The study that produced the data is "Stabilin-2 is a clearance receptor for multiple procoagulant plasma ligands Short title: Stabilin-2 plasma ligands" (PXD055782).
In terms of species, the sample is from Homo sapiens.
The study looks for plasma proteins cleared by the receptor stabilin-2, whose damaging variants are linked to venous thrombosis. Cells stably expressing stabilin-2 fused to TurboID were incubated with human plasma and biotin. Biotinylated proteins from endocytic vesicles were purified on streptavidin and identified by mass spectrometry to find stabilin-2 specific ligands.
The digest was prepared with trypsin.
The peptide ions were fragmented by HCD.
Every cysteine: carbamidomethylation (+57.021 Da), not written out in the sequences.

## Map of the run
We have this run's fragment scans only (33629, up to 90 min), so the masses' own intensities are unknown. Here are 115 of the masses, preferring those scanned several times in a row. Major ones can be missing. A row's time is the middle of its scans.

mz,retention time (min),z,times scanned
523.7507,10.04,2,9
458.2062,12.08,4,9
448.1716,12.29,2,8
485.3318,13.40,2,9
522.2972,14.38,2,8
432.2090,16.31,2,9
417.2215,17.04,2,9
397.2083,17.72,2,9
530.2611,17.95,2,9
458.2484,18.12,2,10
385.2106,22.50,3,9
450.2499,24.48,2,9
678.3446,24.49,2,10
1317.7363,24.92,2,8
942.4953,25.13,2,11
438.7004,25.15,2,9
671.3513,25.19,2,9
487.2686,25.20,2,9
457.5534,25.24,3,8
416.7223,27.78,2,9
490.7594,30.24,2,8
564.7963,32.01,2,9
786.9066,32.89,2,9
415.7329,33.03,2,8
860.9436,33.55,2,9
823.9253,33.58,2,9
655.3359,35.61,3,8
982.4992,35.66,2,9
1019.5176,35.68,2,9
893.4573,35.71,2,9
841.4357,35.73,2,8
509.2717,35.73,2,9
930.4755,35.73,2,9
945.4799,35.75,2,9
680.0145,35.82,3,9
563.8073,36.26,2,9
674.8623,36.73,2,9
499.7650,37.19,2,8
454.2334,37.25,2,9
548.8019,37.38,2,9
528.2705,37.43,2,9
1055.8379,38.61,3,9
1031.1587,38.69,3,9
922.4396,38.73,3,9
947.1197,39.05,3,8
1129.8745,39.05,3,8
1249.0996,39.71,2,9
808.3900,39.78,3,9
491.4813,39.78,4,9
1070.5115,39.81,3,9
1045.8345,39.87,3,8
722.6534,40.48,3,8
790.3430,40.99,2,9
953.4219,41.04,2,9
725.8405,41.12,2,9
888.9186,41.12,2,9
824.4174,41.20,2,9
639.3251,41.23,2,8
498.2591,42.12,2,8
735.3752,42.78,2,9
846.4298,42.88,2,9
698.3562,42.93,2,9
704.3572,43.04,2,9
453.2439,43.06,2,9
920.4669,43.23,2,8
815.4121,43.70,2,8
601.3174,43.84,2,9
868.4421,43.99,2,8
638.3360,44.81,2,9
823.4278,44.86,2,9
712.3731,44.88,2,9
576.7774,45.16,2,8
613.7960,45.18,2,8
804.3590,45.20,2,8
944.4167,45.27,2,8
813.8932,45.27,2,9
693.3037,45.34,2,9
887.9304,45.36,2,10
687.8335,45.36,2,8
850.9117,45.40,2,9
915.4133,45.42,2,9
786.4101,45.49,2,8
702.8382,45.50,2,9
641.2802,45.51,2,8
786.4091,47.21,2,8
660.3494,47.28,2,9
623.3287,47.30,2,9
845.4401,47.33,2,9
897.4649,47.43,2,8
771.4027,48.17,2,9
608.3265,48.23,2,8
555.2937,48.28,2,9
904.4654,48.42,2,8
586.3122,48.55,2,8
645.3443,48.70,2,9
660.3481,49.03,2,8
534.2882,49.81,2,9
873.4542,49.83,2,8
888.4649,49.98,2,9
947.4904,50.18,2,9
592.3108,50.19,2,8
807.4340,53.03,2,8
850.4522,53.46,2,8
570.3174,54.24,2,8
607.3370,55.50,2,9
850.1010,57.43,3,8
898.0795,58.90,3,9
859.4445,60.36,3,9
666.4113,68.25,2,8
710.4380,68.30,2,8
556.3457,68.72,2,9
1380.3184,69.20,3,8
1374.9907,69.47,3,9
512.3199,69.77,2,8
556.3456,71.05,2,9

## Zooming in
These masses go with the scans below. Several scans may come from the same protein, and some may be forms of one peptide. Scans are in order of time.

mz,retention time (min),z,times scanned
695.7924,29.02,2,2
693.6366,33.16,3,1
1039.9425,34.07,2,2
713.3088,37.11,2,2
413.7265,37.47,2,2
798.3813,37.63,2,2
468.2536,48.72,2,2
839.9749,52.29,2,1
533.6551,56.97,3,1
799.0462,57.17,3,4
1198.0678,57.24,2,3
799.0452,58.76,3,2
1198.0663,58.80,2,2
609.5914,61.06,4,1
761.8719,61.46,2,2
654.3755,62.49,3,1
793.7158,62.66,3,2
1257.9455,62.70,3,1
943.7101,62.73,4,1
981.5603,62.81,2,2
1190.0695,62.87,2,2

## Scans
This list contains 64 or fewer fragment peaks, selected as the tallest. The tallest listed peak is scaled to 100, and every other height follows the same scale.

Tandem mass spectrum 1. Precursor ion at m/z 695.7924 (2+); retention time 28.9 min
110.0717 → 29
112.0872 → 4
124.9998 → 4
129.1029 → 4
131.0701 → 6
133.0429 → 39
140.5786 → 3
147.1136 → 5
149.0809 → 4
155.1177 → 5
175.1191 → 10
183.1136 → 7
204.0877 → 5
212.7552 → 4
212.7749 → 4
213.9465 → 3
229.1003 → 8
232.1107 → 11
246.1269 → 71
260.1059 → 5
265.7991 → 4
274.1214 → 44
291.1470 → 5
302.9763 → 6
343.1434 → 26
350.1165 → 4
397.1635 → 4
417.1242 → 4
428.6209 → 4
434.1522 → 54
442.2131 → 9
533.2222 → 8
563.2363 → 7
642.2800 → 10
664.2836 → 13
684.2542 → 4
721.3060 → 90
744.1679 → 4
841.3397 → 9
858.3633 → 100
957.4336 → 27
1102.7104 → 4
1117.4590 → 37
Likeliest peptide: CLCVHGTCNNR
P(correct): 0.99
What each peak is:
110.0717 → 29 = imm H
112.0872 → 4 = imm R-17
124.9998 → 4 = none
129.1029 → 4 = none
131.0701 → 6 = none
133.0429 → 39 = a1
140.5786 → 3 = none
147.1136 → 5 = none
149.0809 → 4 = none
155.1177 → 5 = none
175.1191 → 10 = y1
183.1136 → 7 = none
204.0877 → 5 = none
212.7552 → 4 = none
212.7749 → 4 = none
213.9465 → 3 = none
229.1003 → 8 = none
232.1107 → 11 = internal-CV-28
246.1269 → 71 = a2
260.1059 → 5 = internal-CV
265.7991 → 4 = none
274.1214 → 44 = b2
291.1470 → 5 = none
302.9763 → 6 = none
343.1434 → 26 = none
350.1165 → 4 = none
397.1635 → 4 = internal-CVH
417.1242 → 4 = none
428.6209 → 4 = none
434.1522 → 54 = b3
442.2131 → 9 = none
533.2222 → 8 = b4
563.2363 → 7 = y4
642.2800 → 10 = none
664.2836 → 13 = y5
684.2542 → 4 = none
721.3060 → 90 = y6
744.1679 → 4 = none
841.3397 → 9 = y7-17
858.3633 → 100 = y7
957.4336 → 27 = y8
1102.7104 → 4 = none
1117.4590 → 37 = y9

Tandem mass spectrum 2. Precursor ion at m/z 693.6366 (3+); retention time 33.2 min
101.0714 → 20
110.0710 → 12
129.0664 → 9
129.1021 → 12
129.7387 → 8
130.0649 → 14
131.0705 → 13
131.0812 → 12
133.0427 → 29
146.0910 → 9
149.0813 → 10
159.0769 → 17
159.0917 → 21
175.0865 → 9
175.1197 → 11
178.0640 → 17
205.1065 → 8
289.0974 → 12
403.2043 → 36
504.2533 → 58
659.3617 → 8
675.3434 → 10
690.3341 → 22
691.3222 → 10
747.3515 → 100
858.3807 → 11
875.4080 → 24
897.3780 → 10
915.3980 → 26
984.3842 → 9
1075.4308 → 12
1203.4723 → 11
Likeliest peptide: TGTGTHTCVCQQGWTGNGR selected as M+1
P(correct): 0.99
What each peak is:
101.0714 → 20 = imm Q
110.0710 → 12 = imm H
129.0664 → 9 = none
129.1021 → 12 = none
129.7387 → 8 = none
130.0649 → 14 = none
131.0705 → 13 = none
131.0812 → 12 = a2
133.0427 → 29 = imm C(cam)
146.0910 → 9 = none
149.0813 → 10 = none
159.0769 → 17 = b2
159.0917 → 21 = imm W
175.0865 → 9 = none
175.1197 → 11 = y1
178.0640 → 17 = none
205.1065 → 8 = none
289.0974 → 12 = internal-CQ
403.2043 → 36 = y4
504.2533 → 58 = y5
659.3617 → 8 = none
675.3434 → 10 = none
690.3341 → 22 = y6
691.3222 → 10 = none
747.3515 → 100 = y7
858.3807 → 11 = y8-17
875.4080 → 24 = y8
897.3780 → 10 = b9-18
915.3980 → 26 = b9
984.3842 → 9 = none
1075.4308 → 12 = b10
1203.4723 → 11 = b11

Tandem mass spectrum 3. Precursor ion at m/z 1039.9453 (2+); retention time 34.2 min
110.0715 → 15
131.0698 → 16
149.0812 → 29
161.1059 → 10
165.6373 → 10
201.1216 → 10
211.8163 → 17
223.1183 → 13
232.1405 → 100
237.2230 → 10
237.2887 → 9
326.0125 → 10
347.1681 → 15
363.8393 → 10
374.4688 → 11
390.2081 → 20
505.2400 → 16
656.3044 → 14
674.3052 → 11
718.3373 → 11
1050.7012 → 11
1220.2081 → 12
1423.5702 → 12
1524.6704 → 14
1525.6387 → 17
Likeliest peptide: TGTGTHTCVCQQGWTGN(+0.98)GR
P(correct): 0.60
What each peak is:
110.0715 → 15 = imm H
131.0698 → 16 = none
149.0812 → 29 = none
161.1059 → 10 = none
165.6373 → 10 = none
201.1216 → 10 = none
211.8163 → 17 = none
223.1183 → 13 = none
232.1405 → 100 = y2
237.2230 → 10 = none
237.2887 → 9 = none
326.0125 → 10 = none
347.1681 → 15 = y3
363.8393 → 10 = none
374.4688 → 11 = none
390.2081 → 20 = none
505.2400 → 16 = y5
656.3044 → 14 = b7
674.3052 → 11 = none
718.3373 → 11 = none
1050.7012 → 11 = none
1220.2081 → 12 = none
1423.5702 → 12 = y12
1524.6704 → 14 = none
1525.6387 → 17 = none

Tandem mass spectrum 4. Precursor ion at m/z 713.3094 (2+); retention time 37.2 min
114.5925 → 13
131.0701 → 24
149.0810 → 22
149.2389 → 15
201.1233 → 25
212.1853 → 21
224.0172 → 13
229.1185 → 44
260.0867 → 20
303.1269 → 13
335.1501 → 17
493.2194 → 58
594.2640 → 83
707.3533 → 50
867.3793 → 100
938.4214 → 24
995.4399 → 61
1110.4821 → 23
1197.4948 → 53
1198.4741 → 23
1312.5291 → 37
Likeliest peptide: IDSDGACLTGTCR
P(correct): 0.99
What each peak is:
114.5925 → 13 = none
131.0701 → 24 = none
149.0810 → 22 = none
149.2389 → 15 = none
201.1233 → 25 = a2
212.1853 → 21 = none
224.0172 → 13 = none
229.1185 → 44 = b2
260.0867 → 20 = internal-SDG
303.1269 → 13 = none
335.1501 → 17 = y2
493.2194 → 58 = y4
594.2640 → 83 = y5
707.3533 → 50 = y6
867.3793 → 100 = y7
938.4214 → 24 = y8
995.4399 → 61 = y9
1110.4821 → 23 = y10
1197.4948 → 53 = y11
1198.4741 → 23 = none
1312.5291 → 37 = y12

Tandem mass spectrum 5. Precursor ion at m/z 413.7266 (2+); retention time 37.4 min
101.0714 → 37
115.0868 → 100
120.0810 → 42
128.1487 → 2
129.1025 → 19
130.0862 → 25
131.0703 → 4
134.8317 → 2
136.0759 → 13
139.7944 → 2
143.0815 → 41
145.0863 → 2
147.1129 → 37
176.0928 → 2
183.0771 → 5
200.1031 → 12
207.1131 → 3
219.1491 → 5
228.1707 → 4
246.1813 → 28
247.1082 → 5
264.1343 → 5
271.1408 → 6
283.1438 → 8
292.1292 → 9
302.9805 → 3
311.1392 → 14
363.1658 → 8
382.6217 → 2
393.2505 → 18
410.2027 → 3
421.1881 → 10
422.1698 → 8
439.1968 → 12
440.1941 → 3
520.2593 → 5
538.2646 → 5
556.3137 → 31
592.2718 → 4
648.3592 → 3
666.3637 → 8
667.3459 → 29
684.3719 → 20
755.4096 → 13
Likeliest peptide: AAQYFVK
P(correct): 0.99
What each peak is:
101.0714 → 37 = imm Q
115.0868 → 100 = a2
120.0810 → 42 = imm F
128.1487 → 2 = none
129.1025 → 19 = y1-18
130.0862 → 25 = y1-17
131.0703 → 4 = none
134.8317 → 2 = none
136.0759 → 13 = imm Y
139.7944 → 2 = none
143.0815 → 41 = b2
145.0863 → 2 = none
147.1129 → 37 = y1
176.0928 → 2 = none
183.0771 → 5 = none
200.1031 → 12 = internal-AQ
207.1131 → 3 = none
219.1491 → 5 = none
228.1707 → 4 = y2-18
246.1813 → 28 = y2
247.1082 → 5 = none
264.1343 → 5 = internal-QY-28
271.1408 → 6 = b3
283.1438 → 8 = internal-YF-28
292.1292 → 9 = internal-QY
302.9805 → 3 = none
311.1392 → 14 = internal-YF
363.1658 → 8 = internal-AQY
382.6217 → 2 = none
393.2505 → 18 = y3
410.2027 → 3 = none
421.1881 → 10 = none
422.1698 → 8 = none
439.1968 → 12 = internal-QYF
440.1941 → 3 = none
520.2593 → 5 = none
538.2646 → 5 = internal-QYFV
556.3137 → 31 = y4
592.2718 → 4 = none
648.3592 → 3 = none
666.3637 → 8 = none
667.3459 → 29 = y5-17
684.3719 → 20 = y5
755.4096 → 13 = y6

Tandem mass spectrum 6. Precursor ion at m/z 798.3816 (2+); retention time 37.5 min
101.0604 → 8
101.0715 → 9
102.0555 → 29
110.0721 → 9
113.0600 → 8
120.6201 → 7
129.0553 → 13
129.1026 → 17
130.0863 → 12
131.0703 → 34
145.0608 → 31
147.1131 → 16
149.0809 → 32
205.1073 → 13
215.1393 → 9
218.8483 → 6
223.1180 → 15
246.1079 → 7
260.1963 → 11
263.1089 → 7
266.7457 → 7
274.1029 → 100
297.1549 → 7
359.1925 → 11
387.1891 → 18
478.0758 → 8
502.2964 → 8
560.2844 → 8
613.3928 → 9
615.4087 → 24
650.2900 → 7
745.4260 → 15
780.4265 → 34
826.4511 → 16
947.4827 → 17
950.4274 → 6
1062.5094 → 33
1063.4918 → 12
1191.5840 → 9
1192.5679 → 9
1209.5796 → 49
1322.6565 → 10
Likeliest peptide: SGEIFN(+0.98)SDKDNQIK
P(correct): 0.99
What each peak is:
101.0604 → 8 = none
101.0715 → 9 = imm Q
102.0555 → 29 = imm E
110.0721 → 9 = none
113.0600 → 8 = none
120.6201 → 7 = none
129.0553 → 13 = none
129.1026 → 17 = y1-18
130.0863 → 12 = y1-17
131.0703 → 34 = none
145.0608 → 31 = b2
147.1131 → 16 = y1
149.0809 → 32 = none
205.1073 → 13 = none
215.1393 → 9 = none
218.8483 → 6 = none
223.1180 → 15 = none
246.1079 → 7 = a3
260.1963 → 11 = y2
263.1089 → 7 = none
266.7457 → 7 = none
274.1029 → 100 = b3
297.1549 → 7 = none
359.1925 → 11 = a4
387.1891 → 18 = b4
478.0758 → 8 = none
502.2964 → 8 = y4
560.2844 → 8 = none
613.3928 → 9 = none
615.4087 → 24 = none
650.2900 → 7 = none
745.4260 → 15 = y6
780.4265 → 34 = none
826.4511 → 16 = none
947.4827 → 17 = y8
950.4274 → 6 = none
1062.5094 → 33 = y9
1063.4918 → 12 = none
1191.5840 → 9 = none
1192.5679 → 9 = none
1209.5796 → 49 = y10
1322.6565 → 10 = y11

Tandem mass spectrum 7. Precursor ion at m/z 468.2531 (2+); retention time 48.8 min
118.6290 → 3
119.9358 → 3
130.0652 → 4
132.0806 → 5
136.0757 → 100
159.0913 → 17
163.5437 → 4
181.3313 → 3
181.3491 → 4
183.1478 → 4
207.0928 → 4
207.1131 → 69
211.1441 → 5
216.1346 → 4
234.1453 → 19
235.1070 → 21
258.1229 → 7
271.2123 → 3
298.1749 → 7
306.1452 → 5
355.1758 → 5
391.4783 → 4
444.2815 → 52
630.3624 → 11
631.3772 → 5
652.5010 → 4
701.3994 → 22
Likeliest peptide: AYAWPLSK
P(correct): 0.95
What each peak is:
118.6290 → 3 = none
119.9358 → 3 = none
130.0652 → 4 = none
132.0806 → 5 = none
136.0757 → 100 = imm Y
159.0913 → 17 = imm W
163.5437 → 4 = none
181.3313 → 3 = none
181.3491 → 4 = none
183.1478 → 4 = internal-PL-28
207.0928 → 4 = none
207.1131 → 69 = a2
211.1441 → 5 = internal-PL
216.1346 → 4 = y2-18
234.1453 → 19 = y2
235.1070 → 21 = b2
258.1229 → 7 = internal-AW
271.2123 → 3 = none
298.1749 → 7 = internal-PLS
306.1452 → 5 = b3
355.1758 → 5 = internal-AWP
391.4783 → 4 = none
444.2815 → 52 = y4
630.3624 → 11 = y5
631.3772 → 5 = none
652.5010 → 4 = none
701.3994 → 22 = y6

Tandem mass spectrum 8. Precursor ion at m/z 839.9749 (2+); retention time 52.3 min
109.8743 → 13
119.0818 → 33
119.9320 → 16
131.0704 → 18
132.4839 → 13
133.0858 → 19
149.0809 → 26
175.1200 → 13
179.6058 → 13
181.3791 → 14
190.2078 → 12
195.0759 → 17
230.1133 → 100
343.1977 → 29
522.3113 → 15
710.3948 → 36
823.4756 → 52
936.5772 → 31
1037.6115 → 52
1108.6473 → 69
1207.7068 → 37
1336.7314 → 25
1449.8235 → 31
Likeliest peptide: TQLEVATLISTPHIR
P(correct): 0.99
What each peak is:
109.8743 → 13 = none
119.0818 → 33 = none
119.9320 → 16 = none
131.0704 → 18 = none
132.4839 → 13 = none
133.0858 → 19 = none
149.0809 → 26 = none
175.1200 → 13 = y1
179.6058 → 13 = none
181.3791 → 14 = none
190.2078 → 12 = none
195.0759 → 17 = none
230.1133 → 100 = b2
343.1977 → 29 = b3
522.3113 → 15 = y4
710.3948 → 36 = y6
823.4756 → 52 = y7
936.5772 → 31 = y8
1037.6115 → 52 = y9
1108.6473 → 69 = y10
1207.7068 → 37 = y11
1336.7314 → 25 = none
1449.8235 → 31 = y13

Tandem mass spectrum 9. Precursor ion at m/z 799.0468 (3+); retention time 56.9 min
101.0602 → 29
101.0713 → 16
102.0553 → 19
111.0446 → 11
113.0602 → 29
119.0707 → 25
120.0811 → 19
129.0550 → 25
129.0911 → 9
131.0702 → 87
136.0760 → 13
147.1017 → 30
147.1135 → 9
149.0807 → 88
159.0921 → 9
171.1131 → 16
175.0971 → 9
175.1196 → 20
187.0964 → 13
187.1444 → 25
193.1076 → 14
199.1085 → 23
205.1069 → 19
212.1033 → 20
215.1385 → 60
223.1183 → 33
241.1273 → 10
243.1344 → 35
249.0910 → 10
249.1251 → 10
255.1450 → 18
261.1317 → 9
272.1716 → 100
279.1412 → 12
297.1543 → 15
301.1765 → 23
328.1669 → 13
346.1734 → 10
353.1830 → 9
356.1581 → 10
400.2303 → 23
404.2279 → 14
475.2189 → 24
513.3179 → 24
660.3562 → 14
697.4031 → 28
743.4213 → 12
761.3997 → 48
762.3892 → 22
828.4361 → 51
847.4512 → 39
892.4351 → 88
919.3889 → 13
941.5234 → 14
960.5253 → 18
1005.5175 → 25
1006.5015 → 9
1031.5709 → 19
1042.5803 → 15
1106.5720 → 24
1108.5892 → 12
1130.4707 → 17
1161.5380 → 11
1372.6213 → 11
Likeliest peptide: LEPTFESNNEQTIMTM(+15.99)LQPR
P(correct): 0.99
What each peak is:
101.0602 → 29 = none
101.0713 → 16 = imm Q
102.0553 → 19 = imm E
111.0446 → 11 = none
113.0602 → 29 = none
119.0707 → 25 = none
120.0811 → 19 = imm F
129.0550 → 25 = none
129.0911 → 9 = none
131.0702 → 87 = none
136.0760 → 13 = none
147.1017 → 30 = none
147.1135 → 9 = none
149.0807 → 88 = none
159.0921 → 9 = none
171.1131 → 16 = none
175.0971 → 9 = none
175.1196 → 20 = y1
187.0964 → 13 = none
187.1444 → 25 = none
193.1076 → 14 = none
199.1085 → 23 = none
205.1069 → 19 = none
212.1033 → 20 = none
215.1385 → 60 = a2
223.1183 → 33 = none
241.1273 → 10 = none
243.1344 → 35 = b2
249.0910 → 10 = none
249.1251 → 10 = none
255.1450 → 18 = y2-17
261.1317 → 9 = none
272.1716 → 100 = y2
279.1412 → 12 = none
297.1543 → 15 = none
301.1765 → 23 = none
328.1669 → 13 = none
346.1734 → 10 = none
353.1830 → 9 = none
356.1581 → 10 = none
400.2303 → 23 = y3
404.2279 → 14 = none
475.2189 → 24 = internal-EPTF
513.3179 → 24 = y4
660.3562 → 14 = y5
697.4031 → 28 = y6-64
743.4213 → 12 = none
761.3997 → 48 = y6
762.3892 → 22 = none
828.4361 → 51 = y7-64
847.4512 → 39 = none
892.4351 → 88 = y7
919.3889 → 13 = none
941.5234 → 14 = y8-64
960.5253 → 18 = none
1005.5175 → 25 = y8
1006.5015 → 9 = none
1031.5709 → 19 = none
1042.5803 → 15 = y9-64
1106.5720 → 24 = y9
1108.5892 → 12 = none
1130.4707 → 17 = none
1161.5380 → 11 = none
1372.6213 → 11 = b12-18

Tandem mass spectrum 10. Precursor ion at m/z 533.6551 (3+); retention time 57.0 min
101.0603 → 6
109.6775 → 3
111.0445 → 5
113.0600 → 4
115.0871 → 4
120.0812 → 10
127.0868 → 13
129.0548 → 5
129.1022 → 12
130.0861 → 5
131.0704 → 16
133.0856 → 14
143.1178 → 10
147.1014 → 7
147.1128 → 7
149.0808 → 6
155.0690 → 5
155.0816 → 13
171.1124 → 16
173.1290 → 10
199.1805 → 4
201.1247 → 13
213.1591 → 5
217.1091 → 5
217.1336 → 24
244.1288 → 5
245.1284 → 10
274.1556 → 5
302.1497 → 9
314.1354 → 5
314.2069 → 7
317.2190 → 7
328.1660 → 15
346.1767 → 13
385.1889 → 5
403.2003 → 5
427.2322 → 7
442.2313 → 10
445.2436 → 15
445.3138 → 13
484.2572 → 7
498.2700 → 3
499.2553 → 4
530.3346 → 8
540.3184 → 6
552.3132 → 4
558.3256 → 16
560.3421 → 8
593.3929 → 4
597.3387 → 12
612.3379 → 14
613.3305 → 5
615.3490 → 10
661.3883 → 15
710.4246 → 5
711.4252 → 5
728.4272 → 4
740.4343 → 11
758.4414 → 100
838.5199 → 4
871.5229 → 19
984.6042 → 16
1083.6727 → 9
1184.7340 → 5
Likeliest peptide: LGPFTVLLPTDKGLK
P(correct): 0.99
What each peak is:
101.0603 → 6 = none
109.6775 → 3 = none
111.0445 → 5 = none
113.0600 → 4 = none
115.0871 → 4 = none
120.0812 → 10 = imm F
127.0868 → 13 = internal-GP-28
129.0548 → 5 = none
129.1022 → 12 = y1-18
130.0861 → 5 = y1-17
131.0704 → 16 = none
133.0856 → 14 = none
143.1178 → 10 = a2
147.1014 → 7 = none
147.1128 → 7 = y1
149.0808 → 6 = none
155.0690 → 5 = none
155.0816 → 13 = internal-GP
171.1124 → 16 = b2
173.1290 → 10 = internal-TV-28
199.1805 → 4 = none
201.1247 → 13 = internal-TV
213.1591 → 5 = internal-VL
217.1091 → 5 = none
217.1336 → 24 = internal-PF-28
244.1288 → 5 = internal-DK
245.1284 → 10 = internal-PF
274.1556 → 5 = none
302.1497 → 9 = internal-GPF
314.1354 → 5 = internal-PTD
314.2069 → 7 = internal-TVL
317.2190 → 7 = y3
328.1660 → 15 = internal-PFT-18
346.1767 → 13 = internal-PFT
385.1889 → 5 = none
403.2003 → 5 = internal-GPFT
427.2322 → 7 = none
442.2313 → 10 = internal-PTDK
445.2436 → 15 = internal-PFTV
445.3138 → 13 = y4
484.2572 → 7 = none
498.2700 → 3 = b5-18
499.2553 → 4 = none
530.3346 → 8 = none
540.3184 → 6 = none
552.3132 → 4 = none
558.3256 → 16 = internal-PFTVL
560.3421 → 8 = y5
593.3929 → 4 = none
597.3387 → 12 = b6-18
612.3379 → 14 = internal-PTDKGL
613.3305 → 5 = none
615.3490 → 10 = b6
661.3883 → 15 = y6
710.4246 → 5 = b7-18
711.4252 → 5 = none
728.4272 → 4 = b7
740.4343 → 11 = y7-18
758.4414 → 100 = y7
838.5199 → 4 = none
871.5229 → 19 = y8
984.6042 → 16 = y9
1083.6727 → 9 = y10
1184.7340 → 5 = y11

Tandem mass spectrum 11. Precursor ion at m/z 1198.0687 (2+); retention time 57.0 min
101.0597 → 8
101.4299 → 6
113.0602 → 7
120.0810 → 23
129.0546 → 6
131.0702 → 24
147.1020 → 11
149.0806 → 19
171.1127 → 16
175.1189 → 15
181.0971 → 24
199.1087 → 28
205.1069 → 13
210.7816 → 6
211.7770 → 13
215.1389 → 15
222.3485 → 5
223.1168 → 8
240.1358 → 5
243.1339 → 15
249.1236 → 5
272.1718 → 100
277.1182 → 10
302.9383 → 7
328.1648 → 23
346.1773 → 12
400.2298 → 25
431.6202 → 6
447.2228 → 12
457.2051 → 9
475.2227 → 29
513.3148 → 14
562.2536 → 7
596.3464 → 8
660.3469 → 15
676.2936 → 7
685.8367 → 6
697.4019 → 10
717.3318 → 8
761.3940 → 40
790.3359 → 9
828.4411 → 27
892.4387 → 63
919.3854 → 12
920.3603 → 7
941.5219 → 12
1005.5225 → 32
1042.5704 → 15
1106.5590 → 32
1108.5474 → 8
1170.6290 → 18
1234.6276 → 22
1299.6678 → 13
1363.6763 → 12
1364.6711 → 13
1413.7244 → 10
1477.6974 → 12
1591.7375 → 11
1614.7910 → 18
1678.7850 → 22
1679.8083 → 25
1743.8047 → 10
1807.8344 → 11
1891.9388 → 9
The same neutral mass as scan 9, at another charge and at about the same time. The peaks in common include that scan's y2, y3, y4, y5, y6, y7, y8 and y9.
Likeliest peptide: LEPTFESNNEQTIMTM(+15.99)LQPR
P(correct): 0.99
What each peak is:
101.0597 → 8 = none
101.4299 → 6 = none
113.0602 → 7 = none
120.0810 → 23 = imm F
129.0546 → 6 = none
131.0702 → 24 = none
147.1020 → 11 = none
149.0806 → 19 = none
171.1127 → 16 = internal-PT-28
175.1189 → 15 = y1
181.0971 → 24 = internal-PT-18
199.1087 → 28 = internal-PT
205.1069 → 13 = none
210.7816 → 6 = none
211.7770 → 13 = none
215.1389 → 15 = a2
222.3485 → 5 = none
223.1168 → 8 = none
240.1358 → 5 = none
243.1339 → 15 = b2
249.1236 → 5 = internal-TF
272.1718 → 100 = y2
277.1182 → 10 = internal-FE
302.9383 → 7 = none
328.1648 → 23 = internal-PTF-18
346.1773 → 12 = internal-PTF
400.2298 → 25 = y3
431.6202 → 6 = none
447.2228 → 12 = none
457.2051 → 9 = none
475.2227 → 29 = none
513.3148 → 14 = y4
562.2536 → 7 = internal-PTFES
596.3464 → 8 = none
660.3469 → 15 = y5
676.2936 → 7 = internal-PTFESN
685.8367 → 6 = none
697.4019 → 10 = y6-64
717.3318 → 8 = none
761.3940 → 40 = y6
790.3359 → 9 = none
828.4411 → 27 = y7-64
892.4387 → 63 = y7
919.3854 → 12 = none
920.3603 → 7 = none
941.5219 → 12 = y8-64
1005.5225 → 32 = y8
1042.5704 → 15 = y9-64
1106.5590 → 32 = y9
1108.5474 → 8 = none
1170.6290 → 18 = y10-64
1234.6276 → 22 = y10
1299.6678 → 13 = y11-64
1363.6763 → 12 = y11
1364.6711 → 13 = y11 13C
1413.7244 → 10 = none
1477.6974 → 12 = y12
1591.7375 → 11 = none
1614.7910 → 18 = y14-64
1678.7850 → 22 = y14
1679.8083 → 25 = none
1743.8047 → 10 = none
1807.8344 → 11 = y15
1891.9388 → 9 = none

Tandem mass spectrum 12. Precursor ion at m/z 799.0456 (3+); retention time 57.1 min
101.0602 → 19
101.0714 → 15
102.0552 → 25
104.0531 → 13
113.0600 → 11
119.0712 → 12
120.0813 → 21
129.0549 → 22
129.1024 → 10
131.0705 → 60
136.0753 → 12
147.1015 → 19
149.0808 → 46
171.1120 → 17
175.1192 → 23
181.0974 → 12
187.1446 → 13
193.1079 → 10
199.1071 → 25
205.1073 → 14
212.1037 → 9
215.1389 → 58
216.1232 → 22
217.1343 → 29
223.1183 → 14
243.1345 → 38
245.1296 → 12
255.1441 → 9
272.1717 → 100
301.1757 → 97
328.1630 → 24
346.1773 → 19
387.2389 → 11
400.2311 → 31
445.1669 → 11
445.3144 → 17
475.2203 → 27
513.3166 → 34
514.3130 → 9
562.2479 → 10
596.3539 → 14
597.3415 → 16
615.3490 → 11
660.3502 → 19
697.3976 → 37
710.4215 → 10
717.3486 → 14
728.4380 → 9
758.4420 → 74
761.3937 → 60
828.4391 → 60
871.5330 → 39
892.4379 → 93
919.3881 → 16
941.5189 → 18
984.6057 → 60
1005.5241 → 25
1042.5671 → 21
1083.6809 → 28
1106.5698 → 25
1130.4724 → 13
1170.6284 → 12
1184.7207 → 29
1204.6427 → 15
Same precursor as scan 9 and at about the same time. Recurring here: scan 9's y2, y3, y4, y5, y6, y7, y8 and y9.
Likeliest peptide: LEPTFESNNEQTIMTM(+15.99)LQPR
P(correct): 0.99
What each peak is:
101.0602 → 19 = none
101.0714 → 15 = imm Q
102.0552 → 25 = imm E
104.0531 → 13 = imm M
113.0600 → 11 = none
119.0712 → 12 = none
120.0813 → 21 = imm F
129.0549 → 22 = none
129.1024 → 10 = none
131.0705 → 60 = none
136.0753 → 12 = none
147.1015 → 19 = none
149.0808 → 46 = none
171.1120 → 17 = none
175.1192 → 23 = y1
181.0974 → 12 = none
187.1446 → 13 = none
193.1079 → 10 = none
199.1071 → 25 = none
205.1073 → 14 = none
212.1037 → 9 = none
215.1389 → 58 = a2
216.1232 → 22 = none
217.1343 → 29 = none
223.1183 → 14 = none
243.1345 → 38 = b2
245.1296 → 12 = none
255.1441 → 9 = y2-17
272.1717 → 100 = y2
301.1757 → 97 = none
328.1630 → 24 = internal-PTF-18
346.1773 → 19 = internal-PTF
387.2389 → 11 = none
400.2311 → 31 = y3
445.1669 → 11 = internal-ESNN
445.3144 → 17 = none
475.2203 → 27 = internal-EPTF
513.3166 → 34 = y4
514.3130 → 9 = none
562.2479 → 10 = internal-PTFES
596.3539 → 14 = y5-64
597.3415 → 16 = none
615.3490 → 11 = none
660.3502 → 19 = y5
697.3976 → 37 = y6-64
710.4215 → 10 = none
717.3486 → 14 = b6
728.4380 → 9 = none
758.4420 → 74 = none
761.3937 → 60 = y6
828.4391 → 60 = y7-64
871.5330 → 39 = none
892.4379 → 93 = y7
919.3881 → 16 = none
941.5189 → 18 = y8-64
984.6057 → 60 = none
1005.5241 → 25 = y8
1042.5671 → 21 = y9-64
1083.6809 → 28 = none
1106.5698 → 25 = y9
1130.4724 → 13 = none
1170.6284 → 12 = y10-64
1184.7207 → 29 = none
1204.6427 → 15 = none

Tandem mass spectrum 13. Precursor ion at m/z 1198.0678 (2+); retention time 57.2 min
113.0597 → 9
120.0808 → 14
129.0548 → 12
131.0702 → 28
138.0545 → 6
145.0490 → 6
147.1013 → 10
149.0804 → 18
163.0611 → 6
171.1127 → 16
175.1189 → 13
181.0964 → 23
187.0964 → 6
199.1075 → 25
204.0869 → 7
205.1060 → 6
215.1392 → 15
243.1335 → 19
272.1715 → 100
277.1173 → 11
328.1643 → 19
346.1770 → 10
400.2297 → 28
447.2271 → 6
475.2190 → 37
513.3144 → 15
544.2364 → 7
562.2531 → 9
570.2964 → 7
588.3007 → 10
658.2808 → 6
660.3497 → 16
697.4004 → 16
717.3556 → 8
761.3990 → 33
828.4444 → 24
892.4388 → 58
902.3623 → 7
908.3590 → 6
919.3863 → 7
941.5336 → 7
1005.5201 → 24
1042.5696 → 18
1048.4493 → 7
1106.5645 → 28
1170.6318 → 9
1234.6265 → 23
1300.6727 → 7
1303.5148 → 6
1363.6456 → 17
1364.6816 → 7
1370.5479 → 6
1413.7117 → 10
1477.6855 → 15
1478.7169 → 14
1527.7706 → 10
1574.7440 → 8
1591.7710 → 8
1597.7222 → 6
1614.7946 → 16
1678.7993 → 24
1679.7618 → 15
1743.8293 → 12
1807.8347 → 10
Same precursor as scan 11 and at about the same time. Shared peaks include scan 11's y5, y6, y7, y8, y9, y10, y14 and y15.
Likeliest peptide: LEPTFESNNEQTIMTM(+15.99)LQPR
P(correct): 0.99
What each peak is:
113.0597 → 9 = none
120.0808 → 14 = imm F
129.0548 → 12 = none
131.0702 → 28 = none
138.0545 → 6 = none
145.0490 → 6 = none
147.1013 → 10 = none
149.0804 → 18 = none
163.0611 → 6 = none
171.1127 → 16 = internal-PT-28
175.1189 → 13 = y1
181.0964 → 23 = internal-PT-18
187.0964 → 6 = none
199.1075 → 25 = internal-PT
204.0869 → 7 = none
205.1060 → 6 = none
215.1392 → 15 = a2
243.1335 → 19 = b2
272.1715 → 100 = y2
277.1173 → 11 = internal-FE
328.1643 → 19 = internal-PTF-18
346.1770 → 10 = internal-PTF
400.2297 → 28 = y3
447.2271 → 6 = internal-TIMT
475.2190 → 37 = internal-EPTF
513.3144 → 15 = y4
544.2364 → 7 = none
562.2531 → 9 = internal-PTFES
570.2964 → 7 = b5-18
588.3007 → 10 = b5
658.2808 → 6 = none
660.3497 → 16 = y5
697.4004 → 16 = y6-64
717.3556 → 8 = none
761.3990 → 33 = y6
828.4444 → 24 = y7-64
892.4388 → 58 = y7
902.3623 → 7 = none
908.3590 → 6 = none
919.3863 → 7 = none
941.5336 → 7 = none
1005.5201 → 24 = y8
1042.5696 → 18 = y9-64
1048.4493 → 7 = none
1106.5645 → 28 = y9
1170.6318 → 9 = y10-64
1234.6265 → 23 = y10
1300.6727 → 7 = none
1303.5148 → 6 = none
1363.6456 → 17 = none
1364.6816 → 7 = none
1370.5479 → 6 = none
1413.7117 → 10 = y12-64
1477.6855 → 15 = none
1478.7169 → 14 = none
1527.7706 → 10 = none
1574.7440 → 8 = y13-17
1591.7710 → 8 = y13
1597.7222 → 6 = none
1614.7946 → 16 = y14-64
1678.7993 → 24 = y14
1679.7618 → 15 = none
1743.8293 → 12 = y15-64
1807.8347 → 10 = y15

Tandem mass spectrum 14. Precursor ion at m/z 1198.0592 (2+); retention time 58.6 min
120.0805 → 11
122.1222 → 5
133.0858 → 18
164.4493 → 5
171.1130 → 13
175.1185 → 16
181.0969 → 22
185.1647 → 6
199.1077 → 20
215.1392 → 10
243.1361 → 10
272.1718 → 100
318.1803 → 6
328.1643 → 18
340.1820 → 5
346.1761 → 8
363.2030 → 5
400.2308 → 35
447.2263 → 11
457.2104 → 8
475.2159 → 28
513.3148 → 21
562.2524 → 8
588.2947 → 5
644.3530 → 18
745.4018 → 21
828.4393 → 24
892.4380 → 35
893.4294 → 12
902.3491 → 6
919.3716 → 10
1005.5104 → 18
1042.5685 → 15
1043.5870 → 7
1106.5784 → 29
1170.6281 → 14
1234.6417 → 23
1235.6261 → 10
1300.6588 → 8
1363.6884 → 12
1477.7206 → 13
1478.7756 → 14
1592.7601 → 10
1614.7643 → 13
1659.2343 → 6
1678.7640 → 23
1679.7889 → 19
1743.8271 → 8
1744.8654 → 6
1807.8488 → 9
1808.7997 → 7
Same neutral mass as scan 12, in a different charge state, but 2 min later. A modification may sit on another residue here, which would move the fragments between the two sites. Shared peaks include that scan's b2, y1, y2, y3, y4, y7, y8 and y9.
Likeliest peptide: LEPTFESNNEQTIM(+15.99)TMLQPR
P(correct): 0.90
What each peak is:
120.0805 → 11 = imm F
122.1222 → 5 = none
133.0858 → 18 = none
164.4493 → 5 = none
171.1130 → 13 = internal-PT-28
175.1185 → 16 = y1
181.0969 → 22 = internal-PT-18
185.1647 → 6 = none
199.1077 → 20 = internal-PT
215.1392 → 10 = a2
243.1361 → 10 = b2
272.1718 → 100 = y2
318.1803 → 6 = none
328.1643 → 18 = internal-PTF-18
340.1820 → 5 = b3
346.1761 → 8 = internal-PTF
363.2030 → 5 = none
400.2308 → 35 = y3
447.2263 → 11 = none
457.2104 → 8 = none
475.2159 → 28 = internal-EPTF
513.3148 → 21 = y4
562.2524 → 8 = internal-PTFES
588.2947 → 5 = b5
644.3530 → 18 = y5
745.4018 → 21 = y6
828.4393 → 24 = y7-64
892.4380 → 35 = y7
893.4294 → 12 = none
902.3491 → 6 = none
919.3716 → 10 = none
1005.5104 → 18 = y8
1042.5685 → 15 = y9-64
1043.5870 → 7 = none
1106.5784 → 29 = y9
1170.6281 → 14 = y10-64
1234.6417 → 23 = y10
1235.6261 → 10 = none
1300.6588 → 8 = none
1363.6884 → 12 = y11
1477.7206 → 13 = y12
1478.7756 → 14 = none
1592.7601 → 10 = none
1614.7643 → 13 = none
1659.2343 → 6 = none
1678.7640 → 23 = y14
1679.7889 → 19 = none
1743.8271 → 8 = y15-64
1744.8654 → 6 = none
1807.8488 → 9 = y15
1808.7997 → 7 = none

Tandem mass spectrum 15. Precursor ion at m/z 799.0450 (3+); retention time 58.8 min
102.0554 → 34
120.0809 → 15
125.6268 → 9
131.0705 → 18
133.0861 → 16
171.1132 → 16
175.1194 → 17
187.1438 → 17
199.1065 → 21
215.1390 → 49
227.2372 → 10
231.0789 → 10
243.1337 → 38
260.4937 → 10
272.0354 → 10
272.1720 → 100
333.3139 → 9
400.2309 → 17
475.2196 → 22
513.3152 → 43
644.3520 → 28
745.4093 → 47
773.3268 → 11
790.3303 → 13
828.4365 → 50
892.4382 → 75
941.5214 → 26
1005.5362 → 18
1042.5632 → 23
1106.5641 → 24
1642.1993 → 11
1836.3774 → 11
The same precursor as scan 12, but 2 min later. A modification may sit on another residue here, which would move the fragments between the two sites. Recurring here: that scan's b2, y1, y2, y3, y4, y7 and y9.
Likeliest peptide: LEPTFESNNEQTIM(+15.99)TMLQPR
P(correct): 0.99
What each peak is:
102.0554 → 34 = imm E
120.0809 → 15 = imm F
125.6268 → 9 = none
131.0705 → 18 = none
133.0861 → 16 = none
171.1132 → 16 = internal-PT-28
175.1194 → 17 = y1
187.1438 → 17 = none
199.1065 → 21 = internal-PT
215.1390 → 49 = a2
227.2372 → 10 = none
231.0789 → 10 = none
243.1337 → 38 = b2
260.4937 → 10 = none
272.0354 → 10 = none
272.1720 → 100 = y2
333.3139 → 9 = none
400.2309 → 17 = y3
475.2196 → 22 = internal-EPTF
513.3152 → 43 = y4
644.3520 → 28 = y5
745.4093 → 47 = y6
773.3268 → 11 = none
790.3303 → 13 = none
828.4365 → 50 = y7-64
892.4382 → 75 = y7
941.5214 → 26 = y8-64
1005.5362 → 18 = none
1042.5632 → 23 = none
1106.5641 → 24 = y9
1642.1993 → 11 = none
1836.3774 → 11 = none

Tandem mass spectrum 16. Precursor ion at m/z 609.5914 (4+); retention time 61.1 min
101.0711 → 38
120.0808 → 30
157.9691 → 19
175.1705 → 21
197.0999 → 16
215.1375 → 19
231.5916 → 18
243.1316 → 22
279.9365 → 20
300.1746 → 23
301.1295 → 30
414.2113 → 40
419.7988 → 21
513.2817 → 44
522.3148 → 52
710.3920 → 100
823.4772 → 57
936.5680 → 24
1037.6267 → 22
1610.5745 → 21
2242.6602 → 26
Against scan 8, this peptide measures about 756.40 Da heavier. The peaks in common include that scan's y4, y6, y7 and y8.
Likeliest peptide: YHIVPFTQLEVATLISTPHIR
P(correct): 0.90
What each peak is:
101.0711 → 38 = imm Q
120.0808 → 30 = imm F
157.9691 → 19 = none
175.1705 → 21 = none
197.0999 → 16 = none
215.1375 → 19 = internal-TL
231.5916 → 18 = none
243.1316 → 22 = internal-LE
279.9365 → 20 = none
300.1746 → 23 = none
301.1295 → 30 = b2
414.2113 → 40 = b3
419.7988 → 21 = none
513.2817 → 44 = b4
522.3148 → 52 = y4
710.3920 → 100 = y6
823.4772 → 57 = y7
936.5680 → 24 = y8
1037.6267 → 22 = none
1610.5745 → 21 = none
2242.6602 → 26 = none

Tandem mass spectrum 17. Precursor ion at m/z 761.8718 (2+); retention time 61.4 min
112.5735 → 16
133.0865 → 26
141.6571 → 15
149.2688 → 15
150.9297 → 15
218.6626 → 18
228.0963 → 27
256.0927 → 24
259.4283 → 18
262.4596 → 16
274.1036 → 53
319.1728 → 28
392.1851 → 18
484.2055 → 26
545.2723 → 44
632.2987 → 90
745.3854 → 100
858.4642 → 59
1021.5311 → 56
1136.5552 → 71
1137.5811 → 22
Likeliest peptide: DGTLDYLLSPEGSR
P(correct): 0.99
What each peak is:
112.5735 → 16 = none
133.0865 → 26 = none
141.6571 → 15 = none
149.2688 → 15 = none
150.9297 → 15 = none
218.6626 → 18 = none
228.0963 → 27 = none
256.0927 → 24 = b3-18
259.4283 → 18 = none
262.4596 → 16 = none
274.1036 → 53 = b3
319.1728 → 28 = y3
392.1851 → 18 = internal-LDY
484.2055 → 26 = b5-18
545.2723 → 44 = y5
632.2987 → 90 = y6
745.3854 → 100 = y7
858.4642 → 59 = y8
1021.5311 → 56 = y9
1136.5552 → 71 = y10
1137.5811 → 22 = none

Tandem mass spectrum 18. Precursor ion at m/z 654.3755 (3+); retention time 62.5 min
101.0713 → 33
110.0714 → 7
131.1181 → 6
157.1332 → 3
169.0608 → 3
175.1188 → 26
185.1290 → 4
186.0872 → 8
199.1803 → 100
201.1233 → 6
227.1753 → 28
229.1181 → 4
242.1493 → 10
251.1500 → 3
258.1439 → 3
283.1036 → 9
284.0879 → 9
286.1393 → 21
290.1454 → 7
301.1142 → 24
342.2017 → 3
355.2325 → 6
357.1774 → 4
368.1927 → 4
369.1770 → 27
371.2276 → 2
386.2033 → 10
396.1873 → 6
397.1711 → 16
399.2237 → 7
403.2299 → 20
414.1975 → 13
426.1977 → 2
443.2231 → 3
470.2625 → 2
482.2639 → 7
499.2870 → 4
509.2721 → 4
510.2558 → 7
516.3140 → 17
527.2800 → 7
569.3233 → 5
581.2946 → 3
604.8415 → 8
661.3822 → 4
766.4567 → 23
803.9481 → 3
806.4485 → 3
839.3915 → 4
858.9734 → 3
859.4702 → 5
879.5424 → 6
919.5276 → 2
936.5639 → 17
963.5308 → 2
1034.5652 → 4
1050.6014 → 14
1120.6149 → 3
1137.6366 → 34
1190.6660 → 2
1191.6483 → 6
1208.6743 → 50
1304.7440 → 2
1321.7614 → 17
Likeliest peptide: IIQGDIIASNGLLHILDR
P(correct): 0.99
What each peak is:
101.0713 → 33 = imm Q
110.0714 → 7 = imm H
131.1181 → 6 = none
157.1332 → 3 = internal-IA-28
169.0608 → 3 = none
175.1188 → 26 = y1
185.1290 → 4 = internal-IA
186.0872 → 8 = internal-QG
199.1803 → 100 = a2
201.1233 → 6 = internal-DI-28
227.1753 → 28 = b2
229.1181 → 4 = internal-DI
242.1493 → 10 = internal-IQ
251.1500 → 3 = internal-LH
258.1439 → 3 = none
283.1036 → 9 = none
284.0879 → 9 = none
286.1393 → 21 = internal-GDI
290.1454 → 7 = y2
301.1142 → 24 = internal-QGD
342.2017 → 3 = internal-DII
355.2325 → 6 = b3
357.1774 → 4 = none
368.1927 → 4 = none
369.1770 → 27 = none
371.2276 → 2 = none
386.2033 → 10 = y3-17
396.1873 → 6 = none
397.1711 → 16 = none
399.2237 → 7 = internal-GDII
403.2299 → 20 = y3
414.1975 → 13 = internal-IQGD
426.1977 → 2 = none
443.2231 → 3 = none
470.2625 → 2 = none
482.2639 → 7 = none
499.2870 → 4 = y4-17
509.2721 → 4 = b5-18
510.2558 → 7 = b5-17
516.3140 → 17 = y4
527.2800 → 7 = b5
569.3233 → 5 = y10^2
581.2946 → 3 = none
604.8415 → 8 = y11^2
661.3822 → 4 = y12^2
766.4567 → 23 = y6
803.9481 → 3 = y15^2
806.4485 → 3 = none
839.3915 → 4 = none
858.9734 → 3 = y16-18^2
859.4702 → 5 = y16-17^2
879.5424 → 6 = y7
919.5276 → 2 = y8-17
936.5639 → 17 = y8
963.5308 → 2 = none
1034.5652 → 4 = none
1050.6014 → 14 = y9
1120.6149 → 3 = y10-17
1137.6366 → 34 = y10
1190.6660 → 2 = y11-18
1191.6483 → 6 = y11-17
1208.6743 → 50 = y11
1304.7440 → 2 = none
1321.7614 → 17 = y12

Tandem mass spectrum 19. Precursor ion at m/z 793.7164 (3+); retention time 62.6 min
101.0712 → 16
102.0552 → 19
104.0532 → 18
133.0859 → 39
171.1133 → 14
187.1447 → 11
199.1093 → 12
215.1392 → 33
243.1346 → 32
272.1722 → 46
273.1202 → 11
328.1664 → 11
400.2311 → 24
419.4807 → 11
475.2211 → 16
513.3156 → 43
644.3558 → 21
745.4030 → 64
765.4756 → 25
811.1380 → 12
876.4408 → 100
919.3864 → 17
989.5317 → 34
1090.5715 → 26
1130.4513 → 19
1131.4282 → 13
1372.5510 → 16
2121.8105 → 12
Compared with scan 14, the neutral mass is about 15.98 Da lighter. Recurring here: scan 14's b2, y2, y3, y4, y5 and y6. Shifted by that mass: scan 14's y8 to 989.5317.
Likeliest peptide: LEPTFESNNEQTIMTMLQPR
P(correct): 0.90
What each peak is:
101.0712 → 16 = imm Q
102.0552 → 19 = imm E
104.0532 → 18 = imm M
133.0859 → 39 = none
171.1133 → 14 = internal-PT-28
187.1447 → 11 = none
199.1093 → 12 = internal-PT
215.1392 → 33 = a2
243.1346 → 32 = b2
272.1722 → 46 = y2
273.1202 → 11 = none
328.1664 → 11 = none
400.2311 → 24 = y3
419.4807 → 11 = none
475.2211 → 16 = internal-EPTF
513.3156 → 43 = y4
644.3558 → 21 = y5
745.4030 → 64 = y6
765.4756 → 25 = none
811.1380 → 12 = none
876.4408 → 100 = y7
919.3864 → 17 = none
989.5317 → 34 = y8
1090.5715 → 26 = y9
1130.4513 → 19 = none
1131.4282 → 13 = none
1372.5510 → 16 = none
2121.8105 → 12 = none

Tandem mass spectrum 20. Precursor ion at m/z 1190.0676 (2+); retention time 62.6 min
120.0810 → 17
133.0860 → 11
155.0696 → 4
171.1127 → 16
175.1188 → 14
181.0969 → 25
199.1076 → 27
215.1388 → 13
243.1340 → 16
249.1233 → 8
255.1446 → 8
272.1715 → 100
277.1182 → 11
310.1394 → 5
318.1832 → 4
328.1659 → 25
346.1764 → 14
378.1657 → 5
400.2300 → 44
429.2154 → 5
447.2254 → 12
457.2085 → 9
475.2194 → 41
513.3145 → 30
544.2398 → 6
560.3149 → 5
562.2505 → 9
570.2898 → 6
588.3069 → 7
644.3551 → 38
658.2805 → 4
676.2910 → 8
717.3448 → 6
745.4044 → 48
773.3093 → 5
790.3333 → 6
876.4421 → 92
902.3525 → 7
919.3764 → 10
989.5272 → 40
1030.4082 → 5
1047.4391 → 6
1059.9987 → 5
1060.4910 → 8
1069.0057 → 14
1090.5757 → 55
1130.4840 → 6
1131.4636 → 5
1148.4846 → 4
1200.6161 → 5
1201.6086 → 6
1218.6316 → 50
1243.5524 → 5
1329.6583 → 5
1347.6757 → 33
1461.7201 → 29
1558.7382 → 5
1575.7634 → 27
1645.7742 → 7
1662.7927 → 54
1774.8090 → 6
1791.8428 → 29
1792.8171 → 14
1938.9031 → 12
The same neutral mass as scan 19, in a different charge state and at about the same time. The peaks in common include that scan's y2, y3, y4, y5, y6, y7, y8 and y9.
Likeliest peptide: LEPTFESNNEQTIMTMLQPR
P(correct): 0.99
What each peak is:
120.0810 → 17 = imm F
133.0860 → 11 = none
155.0696 → 4 = none
171.1127 → 16 = internal-PT-28
175.1188 → 14 = y1
181.0969 → 25 = internal-PT-18
199.1076 → 27 = internal-PT
215.1388 → 13 = a2
243.1340 → 16 = b2
249.1233 → 8 = internal-TF
255.1446 → 8 = y2-17
272.1715 → 100 = y2
277.1182 → 11 = internal-FE
310.1394 → 5 = none
318.1832 → 4 = none
328.1659 → 25 = internal-PTF-18
346.1764 → 14 = internal-PTF
378.1657 → 5 = internal-TFE
400.2300 → 44 = y3
429.2154 → 5 = none
447.2254 → 12 = internal-TIMT
457.2085 → 9 = none
475.2194 → 41 = internal-EPTF
513.3145 → 30 = y4
544.2398 → 6 = none
560.3149 → 5 = none
562.2505 → 9 = internal-PTFES
570.2898 → 6 = b5-18
588.3069 → 7 = b5
644.3551 → 38 = y5
658.2805 → 4 = none
676.2910 → 8 = internal-PTFESN
717.3448 → 6 = b6
745.4044 → 48 = y6
773.3093 → 5 = none
790.3333 → 6 = none
876.4421 → 92 = y7
902.3525 → 7 = none
919.3764 → 10 = none
989.5272 → 40 = y8
1030.4082 → 5 = none
1047.4391 → 6 = none
1059.9987 → 5 = y18-18^2
1060.4910 → 8 = y18-17^2
1069.0057 → 14 = y18^2
1090.5757 → 55 = y9
1130.4840 → 6 = none
1131.4636 → 5 = none
1148.4846 → 4 = none
1200.6161 → 5 = y10-18
1201.6086 → 6 = y10-17
1218.6316 → 50 = y10
1243.5524 → 5 = none
1329.6583 → 5 = y11-18
1347.6757 → 33 = y11
1461.7201 → 29 = y12
1558.7382 → 5 = y13-17
1575.7634 → 27 = y13
1645.7742 → 7 = y14-17
1662.7927 → 54 = y14
1774.8090 → 6 = y15-17
1791.8428 → 29 = y15
1792.8171 → 14 = none
1938.9031 → 12 = y16

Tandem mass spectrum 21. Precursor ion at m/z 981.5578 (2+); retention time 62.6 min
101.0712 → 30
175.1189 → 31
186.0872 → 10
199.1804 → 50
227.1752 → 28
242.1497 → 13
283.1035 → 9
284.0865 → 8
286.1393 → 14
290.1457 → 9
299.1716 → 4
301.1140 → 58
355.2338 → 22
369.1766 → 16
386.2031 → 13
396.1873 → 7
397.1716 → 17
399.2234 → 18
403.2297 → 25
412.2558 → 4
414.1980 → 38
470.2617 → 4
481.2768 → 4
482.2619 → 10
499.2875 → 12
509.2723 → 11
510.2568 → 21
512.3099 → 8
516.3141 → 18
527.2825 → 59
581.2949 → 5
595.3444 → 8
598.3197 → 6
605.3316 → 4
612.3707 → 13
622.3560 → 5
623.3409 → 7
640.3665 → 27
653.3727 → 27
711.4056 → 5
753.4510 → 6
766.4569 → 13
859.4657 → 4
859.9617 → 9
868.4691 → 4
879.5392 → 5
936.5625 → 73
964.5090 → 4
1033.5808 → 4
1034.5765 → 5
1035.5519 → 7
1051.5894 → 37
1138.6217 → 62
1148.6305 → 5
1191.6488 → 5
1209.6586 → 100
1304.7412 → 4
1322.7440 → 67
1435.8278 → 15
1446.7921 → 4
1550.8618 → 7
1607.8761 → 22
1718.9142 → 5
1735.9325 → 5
Relative to scan 18, this peptide measures about 1.00 Da heavier. The peaks in common include that scan's b5, y1, y2, y3, y4, y6, y7 and y8. Moved by the same mass, divided by the ion's charge: scan 18's y9 to 1051.5894, y10 to 1138.6217, y11 to 1209.6586, y11^2 to 605.3316, y12 to 1322.7440.
Likeliest peptide: IIQGDIIASN(+0.98)GLLHILDR
P(correct): 0.99
What each peak is:
101.0712 → 30 = imm Q
175.1189 → 31 = y1
186.0872 → 10 = internal-QG
199.1804 → 50 = a2
227.1752 → 28 = b2
242.1497 → 13 = internal-IQ
283.1035 → 9 = none
284.0865 → 8 = none
286.1393 → 14 = internal-GDI
290.1457 → 9 = y2
299.1716 → 4 = internal-IQG
301.1140 → 58 = internal-QGD
355.2338 → 22 = b3
369.1766 → 16 = none
386.2031 → 13 = y3-17
396.1873 → 7 = none
397.1716 → 17 = none
399.2234 → 18 = internal-GDII
403.2297 → 25 = y3
412.2558 → 4 = b4
414.1980 → 38 = internal-IQGD
470.2617 → 4 = none
481.2768 → 4 = none
482.2619 → 10 = none
499.2875 → 12 = y4-17
509.2723 → 11 = b5-18
510.2568 → 21 = b5-17
512.3099 → 8 = none
516.3141 → 18 = y4
527.2825 → 59 = b5
581.2949 → 5 = none
595.3444 → 8 = none
598.3197 → 6 = none
605.3316 → 4 = y11^2
612.3707 → 13 = a6
622.3560 → 5 = b6-18
623.3409 → 7 = b6-17
640.3665 → 27 = b6
653.3727 → 27 = y5
711.4056 → 5 = none
753.4510 → 6 = b7
766.4569 → 13 = y6
859.4657 → 4 = y16-18^2
859.9617 → 9 = y16-17^2
868.4691 → 4 = y16^2
879.5392 → 5 = y7
936.5625 → 73 = y8
964.5090 → 4 = none
1033.5808 → 4 = y9-18
1034.5765 → 5 = y9-18 13C
1035.5519 → 7 = none
1051.5894 → 37 = y9
1138.6217 → 62 = y10
1148.6305 → 5 = none
1191.6488 → 5 = y11-18
1209.6586 → 100 = y11
1304.7412 → 4 = y12-18
1322.7440 → 67 = y12
1435.8278 → 15 = y13
1446.7921 → 4 = b14
1550.8618 → 7 = y14
1607.8761 → 22 = y15
1718.9142 → 5 = y16-17
1735.9325 → 5 = y16

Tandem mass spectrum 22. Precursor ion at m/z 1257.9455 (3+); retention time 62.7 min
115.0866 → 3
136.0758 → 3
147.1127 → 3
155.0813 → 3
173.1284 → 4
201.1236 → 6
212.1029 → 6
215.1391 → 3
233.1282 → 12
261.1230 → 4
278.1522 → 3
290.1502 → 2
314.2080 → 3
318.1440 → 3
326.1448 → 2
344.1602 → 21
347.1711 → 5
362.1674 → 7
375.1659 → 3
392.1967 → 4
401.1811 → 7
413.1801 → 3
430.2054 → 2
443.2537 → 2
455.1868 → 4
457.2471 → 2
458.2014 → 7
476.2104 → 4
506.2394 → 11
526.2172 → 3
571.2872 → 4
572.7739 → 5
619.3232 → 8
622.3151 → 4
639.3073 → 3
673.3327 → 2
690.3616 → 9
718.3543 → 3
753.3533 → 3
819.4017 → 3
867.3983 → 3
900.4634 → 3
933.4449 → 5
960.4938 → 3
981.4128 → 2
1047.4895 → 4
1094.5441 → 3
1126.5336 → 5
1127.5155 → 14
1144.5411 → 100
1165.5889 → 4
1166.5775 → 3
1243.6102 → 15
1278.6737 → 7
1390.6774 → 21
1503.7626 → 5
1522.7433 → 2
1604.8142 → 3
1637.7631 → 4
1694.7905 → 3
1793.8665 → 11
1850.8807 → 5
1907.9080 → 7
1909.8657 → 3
Likeliest peptide: SLLEETNLGHALDEDGVGGPYTIFVPNNEALNNMK
P(correct): 0.99
What each peak is:
115.0866 → 3 = none
136.0758 → 3 = imm Y
147.1127 → 3 = y1
155.0813 → 3 = internal-GP
173.1284 → 4 = a2
201.1236 → 6 = b2
212.1029 → 6 = internal-PN
215.1391 → 3 = internal-TI
233.1282 → 12 = none
261.1230 → 4 = y2-17
278.1522 → 3 = y2
290.1502 → 2 = none
314.2080 → 3 = b3
318.1440 → 3 = internal-GPY
326.1448 → 2 = internal-PNN
344.1602 → 21 = none
347.1711 → 5 = none
362.1674 → 7 = none
375.1659 → 3 = y3-17
392.1967 → 4 = y3
401.1811 → 7 = none
413.1801 → 3 = none
430.2054 → 2 = none
443.2537 → 2 = b4
455.1868 → 4 = internal-PNNE
457.2471 → 2 = none
458.2014 → 7 = none
476.2104 → 4 = none
506.2394 → 11 = y4
526.2172 → 3 = none
571.2872 → 4 = none
572.7739 → 5 = y10^2
619.3232 → 8 = y5
622.3151 → 4 = y11^2
639.3073 → 3 = internal-PNNEAL
673.3327 → 2 = none
690.3616 → 9 = y6
718.3543 → 3 = none
753.3533 → 3 = b14-17^2
819.4017 → 3 = y7
867.3983 → 3 = none
900.4634 → 3 = b8
933.4449 → 5 = y8
960.4938 → 3 = none
981.4128 → 2 = none
1047.4895 → 4 = y9
1094.5441 → 3 = b10
1126.5336 → 5 = y10-18
1127.5155 → 14 = y10-17
1144.5411 → 100 = y10
1165.5889 → 4 = b11
1166.5775 → 3 = none
1243.6102 → 15 = y11
1278.6737 → 7 = b12
1390.6774 → 21 = y12
1503.7626 → 5 = y13
1522.7433 → 2 = b14
1604.8142 → 3 = y14
1637.7631 → 4 = b15
1694.7905 → 3 = b16
1793.8665 → 11 = b17
1850.8807 → 5 = b18
1907.9080 → 7 = b19
1909.8657 → 3 = none

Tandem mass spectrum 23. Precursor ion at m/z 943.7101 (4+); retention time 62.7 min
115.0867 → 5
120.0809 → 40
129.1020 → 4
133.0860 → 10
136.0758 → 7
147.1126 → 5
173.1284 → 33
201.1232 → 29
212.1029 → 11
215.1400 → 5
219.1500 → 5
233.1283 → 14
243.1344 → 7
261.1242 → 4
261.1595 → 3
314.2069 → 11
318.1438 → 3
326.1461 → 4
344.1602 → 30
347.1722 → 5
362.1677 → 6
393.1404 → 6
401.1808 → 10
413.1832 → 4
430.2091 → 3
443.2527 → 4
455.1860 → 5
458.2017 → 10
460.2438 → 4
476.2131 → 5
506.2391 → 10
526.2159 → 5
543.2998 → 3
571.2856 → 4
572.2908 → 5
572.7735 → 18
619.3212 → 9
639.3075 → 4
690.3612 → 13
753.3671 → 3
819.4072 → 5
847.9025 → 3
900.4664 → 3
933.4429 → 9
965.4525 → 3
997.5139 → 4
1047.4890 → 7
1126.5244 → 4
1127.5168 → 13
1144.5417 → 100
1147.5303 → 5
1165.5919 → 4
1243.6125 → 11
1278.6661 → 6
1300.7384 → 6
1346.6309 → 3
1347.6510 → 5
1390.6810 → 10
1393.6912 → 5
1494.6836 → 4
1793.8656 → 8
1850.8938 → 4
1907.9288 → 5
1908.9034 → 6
Same neutral mass as scan 22, in a different charge state and at about the same time. The peaks in common include that scan's y6, y7, y8, y9, y10, y10^2, y11 and y12.
Likeliest peptide: SLLEETNLGHALDEDGVGGPYTIFVPNNEALNNMK
P(correct): 0.99
What each peak is:
115.0867 → 5 = none
120.0809 → 40 = imm F
129.1020 → 4 = y1-18
133.0860 → 10 = none
136.0758 → 7 = imm Y
147.1126 → 5 = y1
173.1284 → 33 = a2
201.1232 → 29 = b2
212.1029 → 11 = internal-PN
215.1400 → 5 = internal-TI
219.1500 → 5 = none
233.1283 → 14 = none
243.1344 → 7 = internal-LE
261.1242 → 4 = y2-17
261.1595 → 3 = internal-IF
314.2069 → 11 = b3
318.1438 → 3 = internal-GPY
326.1461 → 4 = internal-PNN
344.1602 → 30 = none
347.1722 → 5 = none
362.1677 → 6 = none
393.1404 → 6 = none
401.1808 → 10 = none
413.1832 → 4 = none
430.2091 → 3 = none
443.2527 → 4 = b4
455.1860 → 5 = internal-PNNE
458.2017 → 10 = none
460.2438 → 4 = none
476.2131 → 5 = none
506.2391 → 10 = y4
526.2159 → 5 = none
543.2998 → 3 = none
571.2856 → 4 = none
572.2908 → 5 = b5
572.7735 → 18 = y10^2
619.3212 → 9 = y5
639.3075 → 4 = internal-PNNEAL
690.3612 → 13 = y6
753.3671 → 3 = b14-17^2
819.4072 → 5 = y7
847.9025 → 3 = b16^2
900.4664 → 3 = b8
933.4429 → 9 = y8
965.4525 → 3 = none
997.5139 → 4 = none
1047.4890 → 7 = y9
1126.5244 → 4 = y10-18
1127.5168 → 13 = y10-17
1144.5417 → 100 = y10
1147.5303 → 5 = none
1165.5919 → 4 = b11
1243.6125 → 11 = y11
1278.6661 → 6 = b12
1300.7384 → 6 = none
1346.6309 → 3 = none
1347.6510 → 5 = none
1390.6810 → 10 = y12
1393.6912 → 5 = b13
1494.6836 → 4 = none
1793.8656 → 8 = b17
1850.8938 → 4 = b18
1907.9288 → 5 = none
1908.9034 → 6 = none

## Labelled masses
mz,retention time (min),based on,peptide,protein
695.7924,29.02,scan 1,CLCVHGTCNNR,STAB2
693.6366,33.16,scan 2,TGTGTHTCVCQQGWTGNGR selected as M+1,STAB2
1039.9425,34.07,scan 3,TGTGTHTCVCQQGWTGN(+0.98)GR (uncertain),"STAB2, if the peptide is right"
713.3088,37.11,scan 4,IDSDGACLTGTCR,STAB2
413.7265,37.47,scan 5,AAQYFVK,STAB2
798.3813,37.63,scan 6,SGEIFN(+0.98)SDKDNQIK,STAB2
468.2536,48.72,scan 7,AYAWPLSK,STAB2
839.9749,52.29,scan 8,TQLEVATLISTPHIR,STAB2
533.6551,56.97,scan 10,LGPFTVLLPTDKGLK,STAB2
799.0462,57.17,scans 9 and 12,LEPTFESNNEQTIMTM(+15.99)LQPR,STAB2
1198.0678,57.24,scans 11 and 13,LEPTFESNNEQTIMTM(+15.99)LQPR,STAB2
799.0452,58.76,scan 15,LEPTFESNNEQTIM(+15.99)TMLQPR,STAB2
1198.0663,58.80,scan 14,LEPTFESNNEQTIM(+15.99)TMLQPR,STAB2
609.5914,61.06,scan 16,YHIVPFTQLEVATLISTPHIR,STAB2
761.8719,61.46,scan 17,DGTLDYLLSPEGSR,STAB2
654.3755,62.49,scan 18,IIQGDIIASNGLLHILDR,STAB2
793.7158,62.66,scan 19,LEPTFESNNEQTIMTMLQPR,STAB2
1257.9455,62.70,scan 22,SLLEETNLGHALDEDGVGGPYTIFVPNNEALNNMK,STAB2
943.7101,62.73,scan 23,SLLEETNLGHALDEDGVGGPYTIFVPNNEALNNMK,STAB2
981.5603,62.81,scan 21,IIQGDIIASN(+0.98)GLLHILDR,STAB2
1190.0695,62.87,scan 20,LEPTFESNNEQTIMTMLQPR,STAB2

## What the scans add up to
- Scans 1, 2, 4, 5, 6, 7, 8, 9, 10, 11, 12, 13, 14, 15, 16, 17, 18, 19, 20, 21, 22 and 23: 13 peptides of Stabilin-2 (STAB2, Q8WWQ8). These scans cover residues 394-416, 429-435, 461-474, 486-503, 508-527, 533-581, 589-609, 792-815 and 888-906 of its 2551 residues. Scan 3 may belong here too.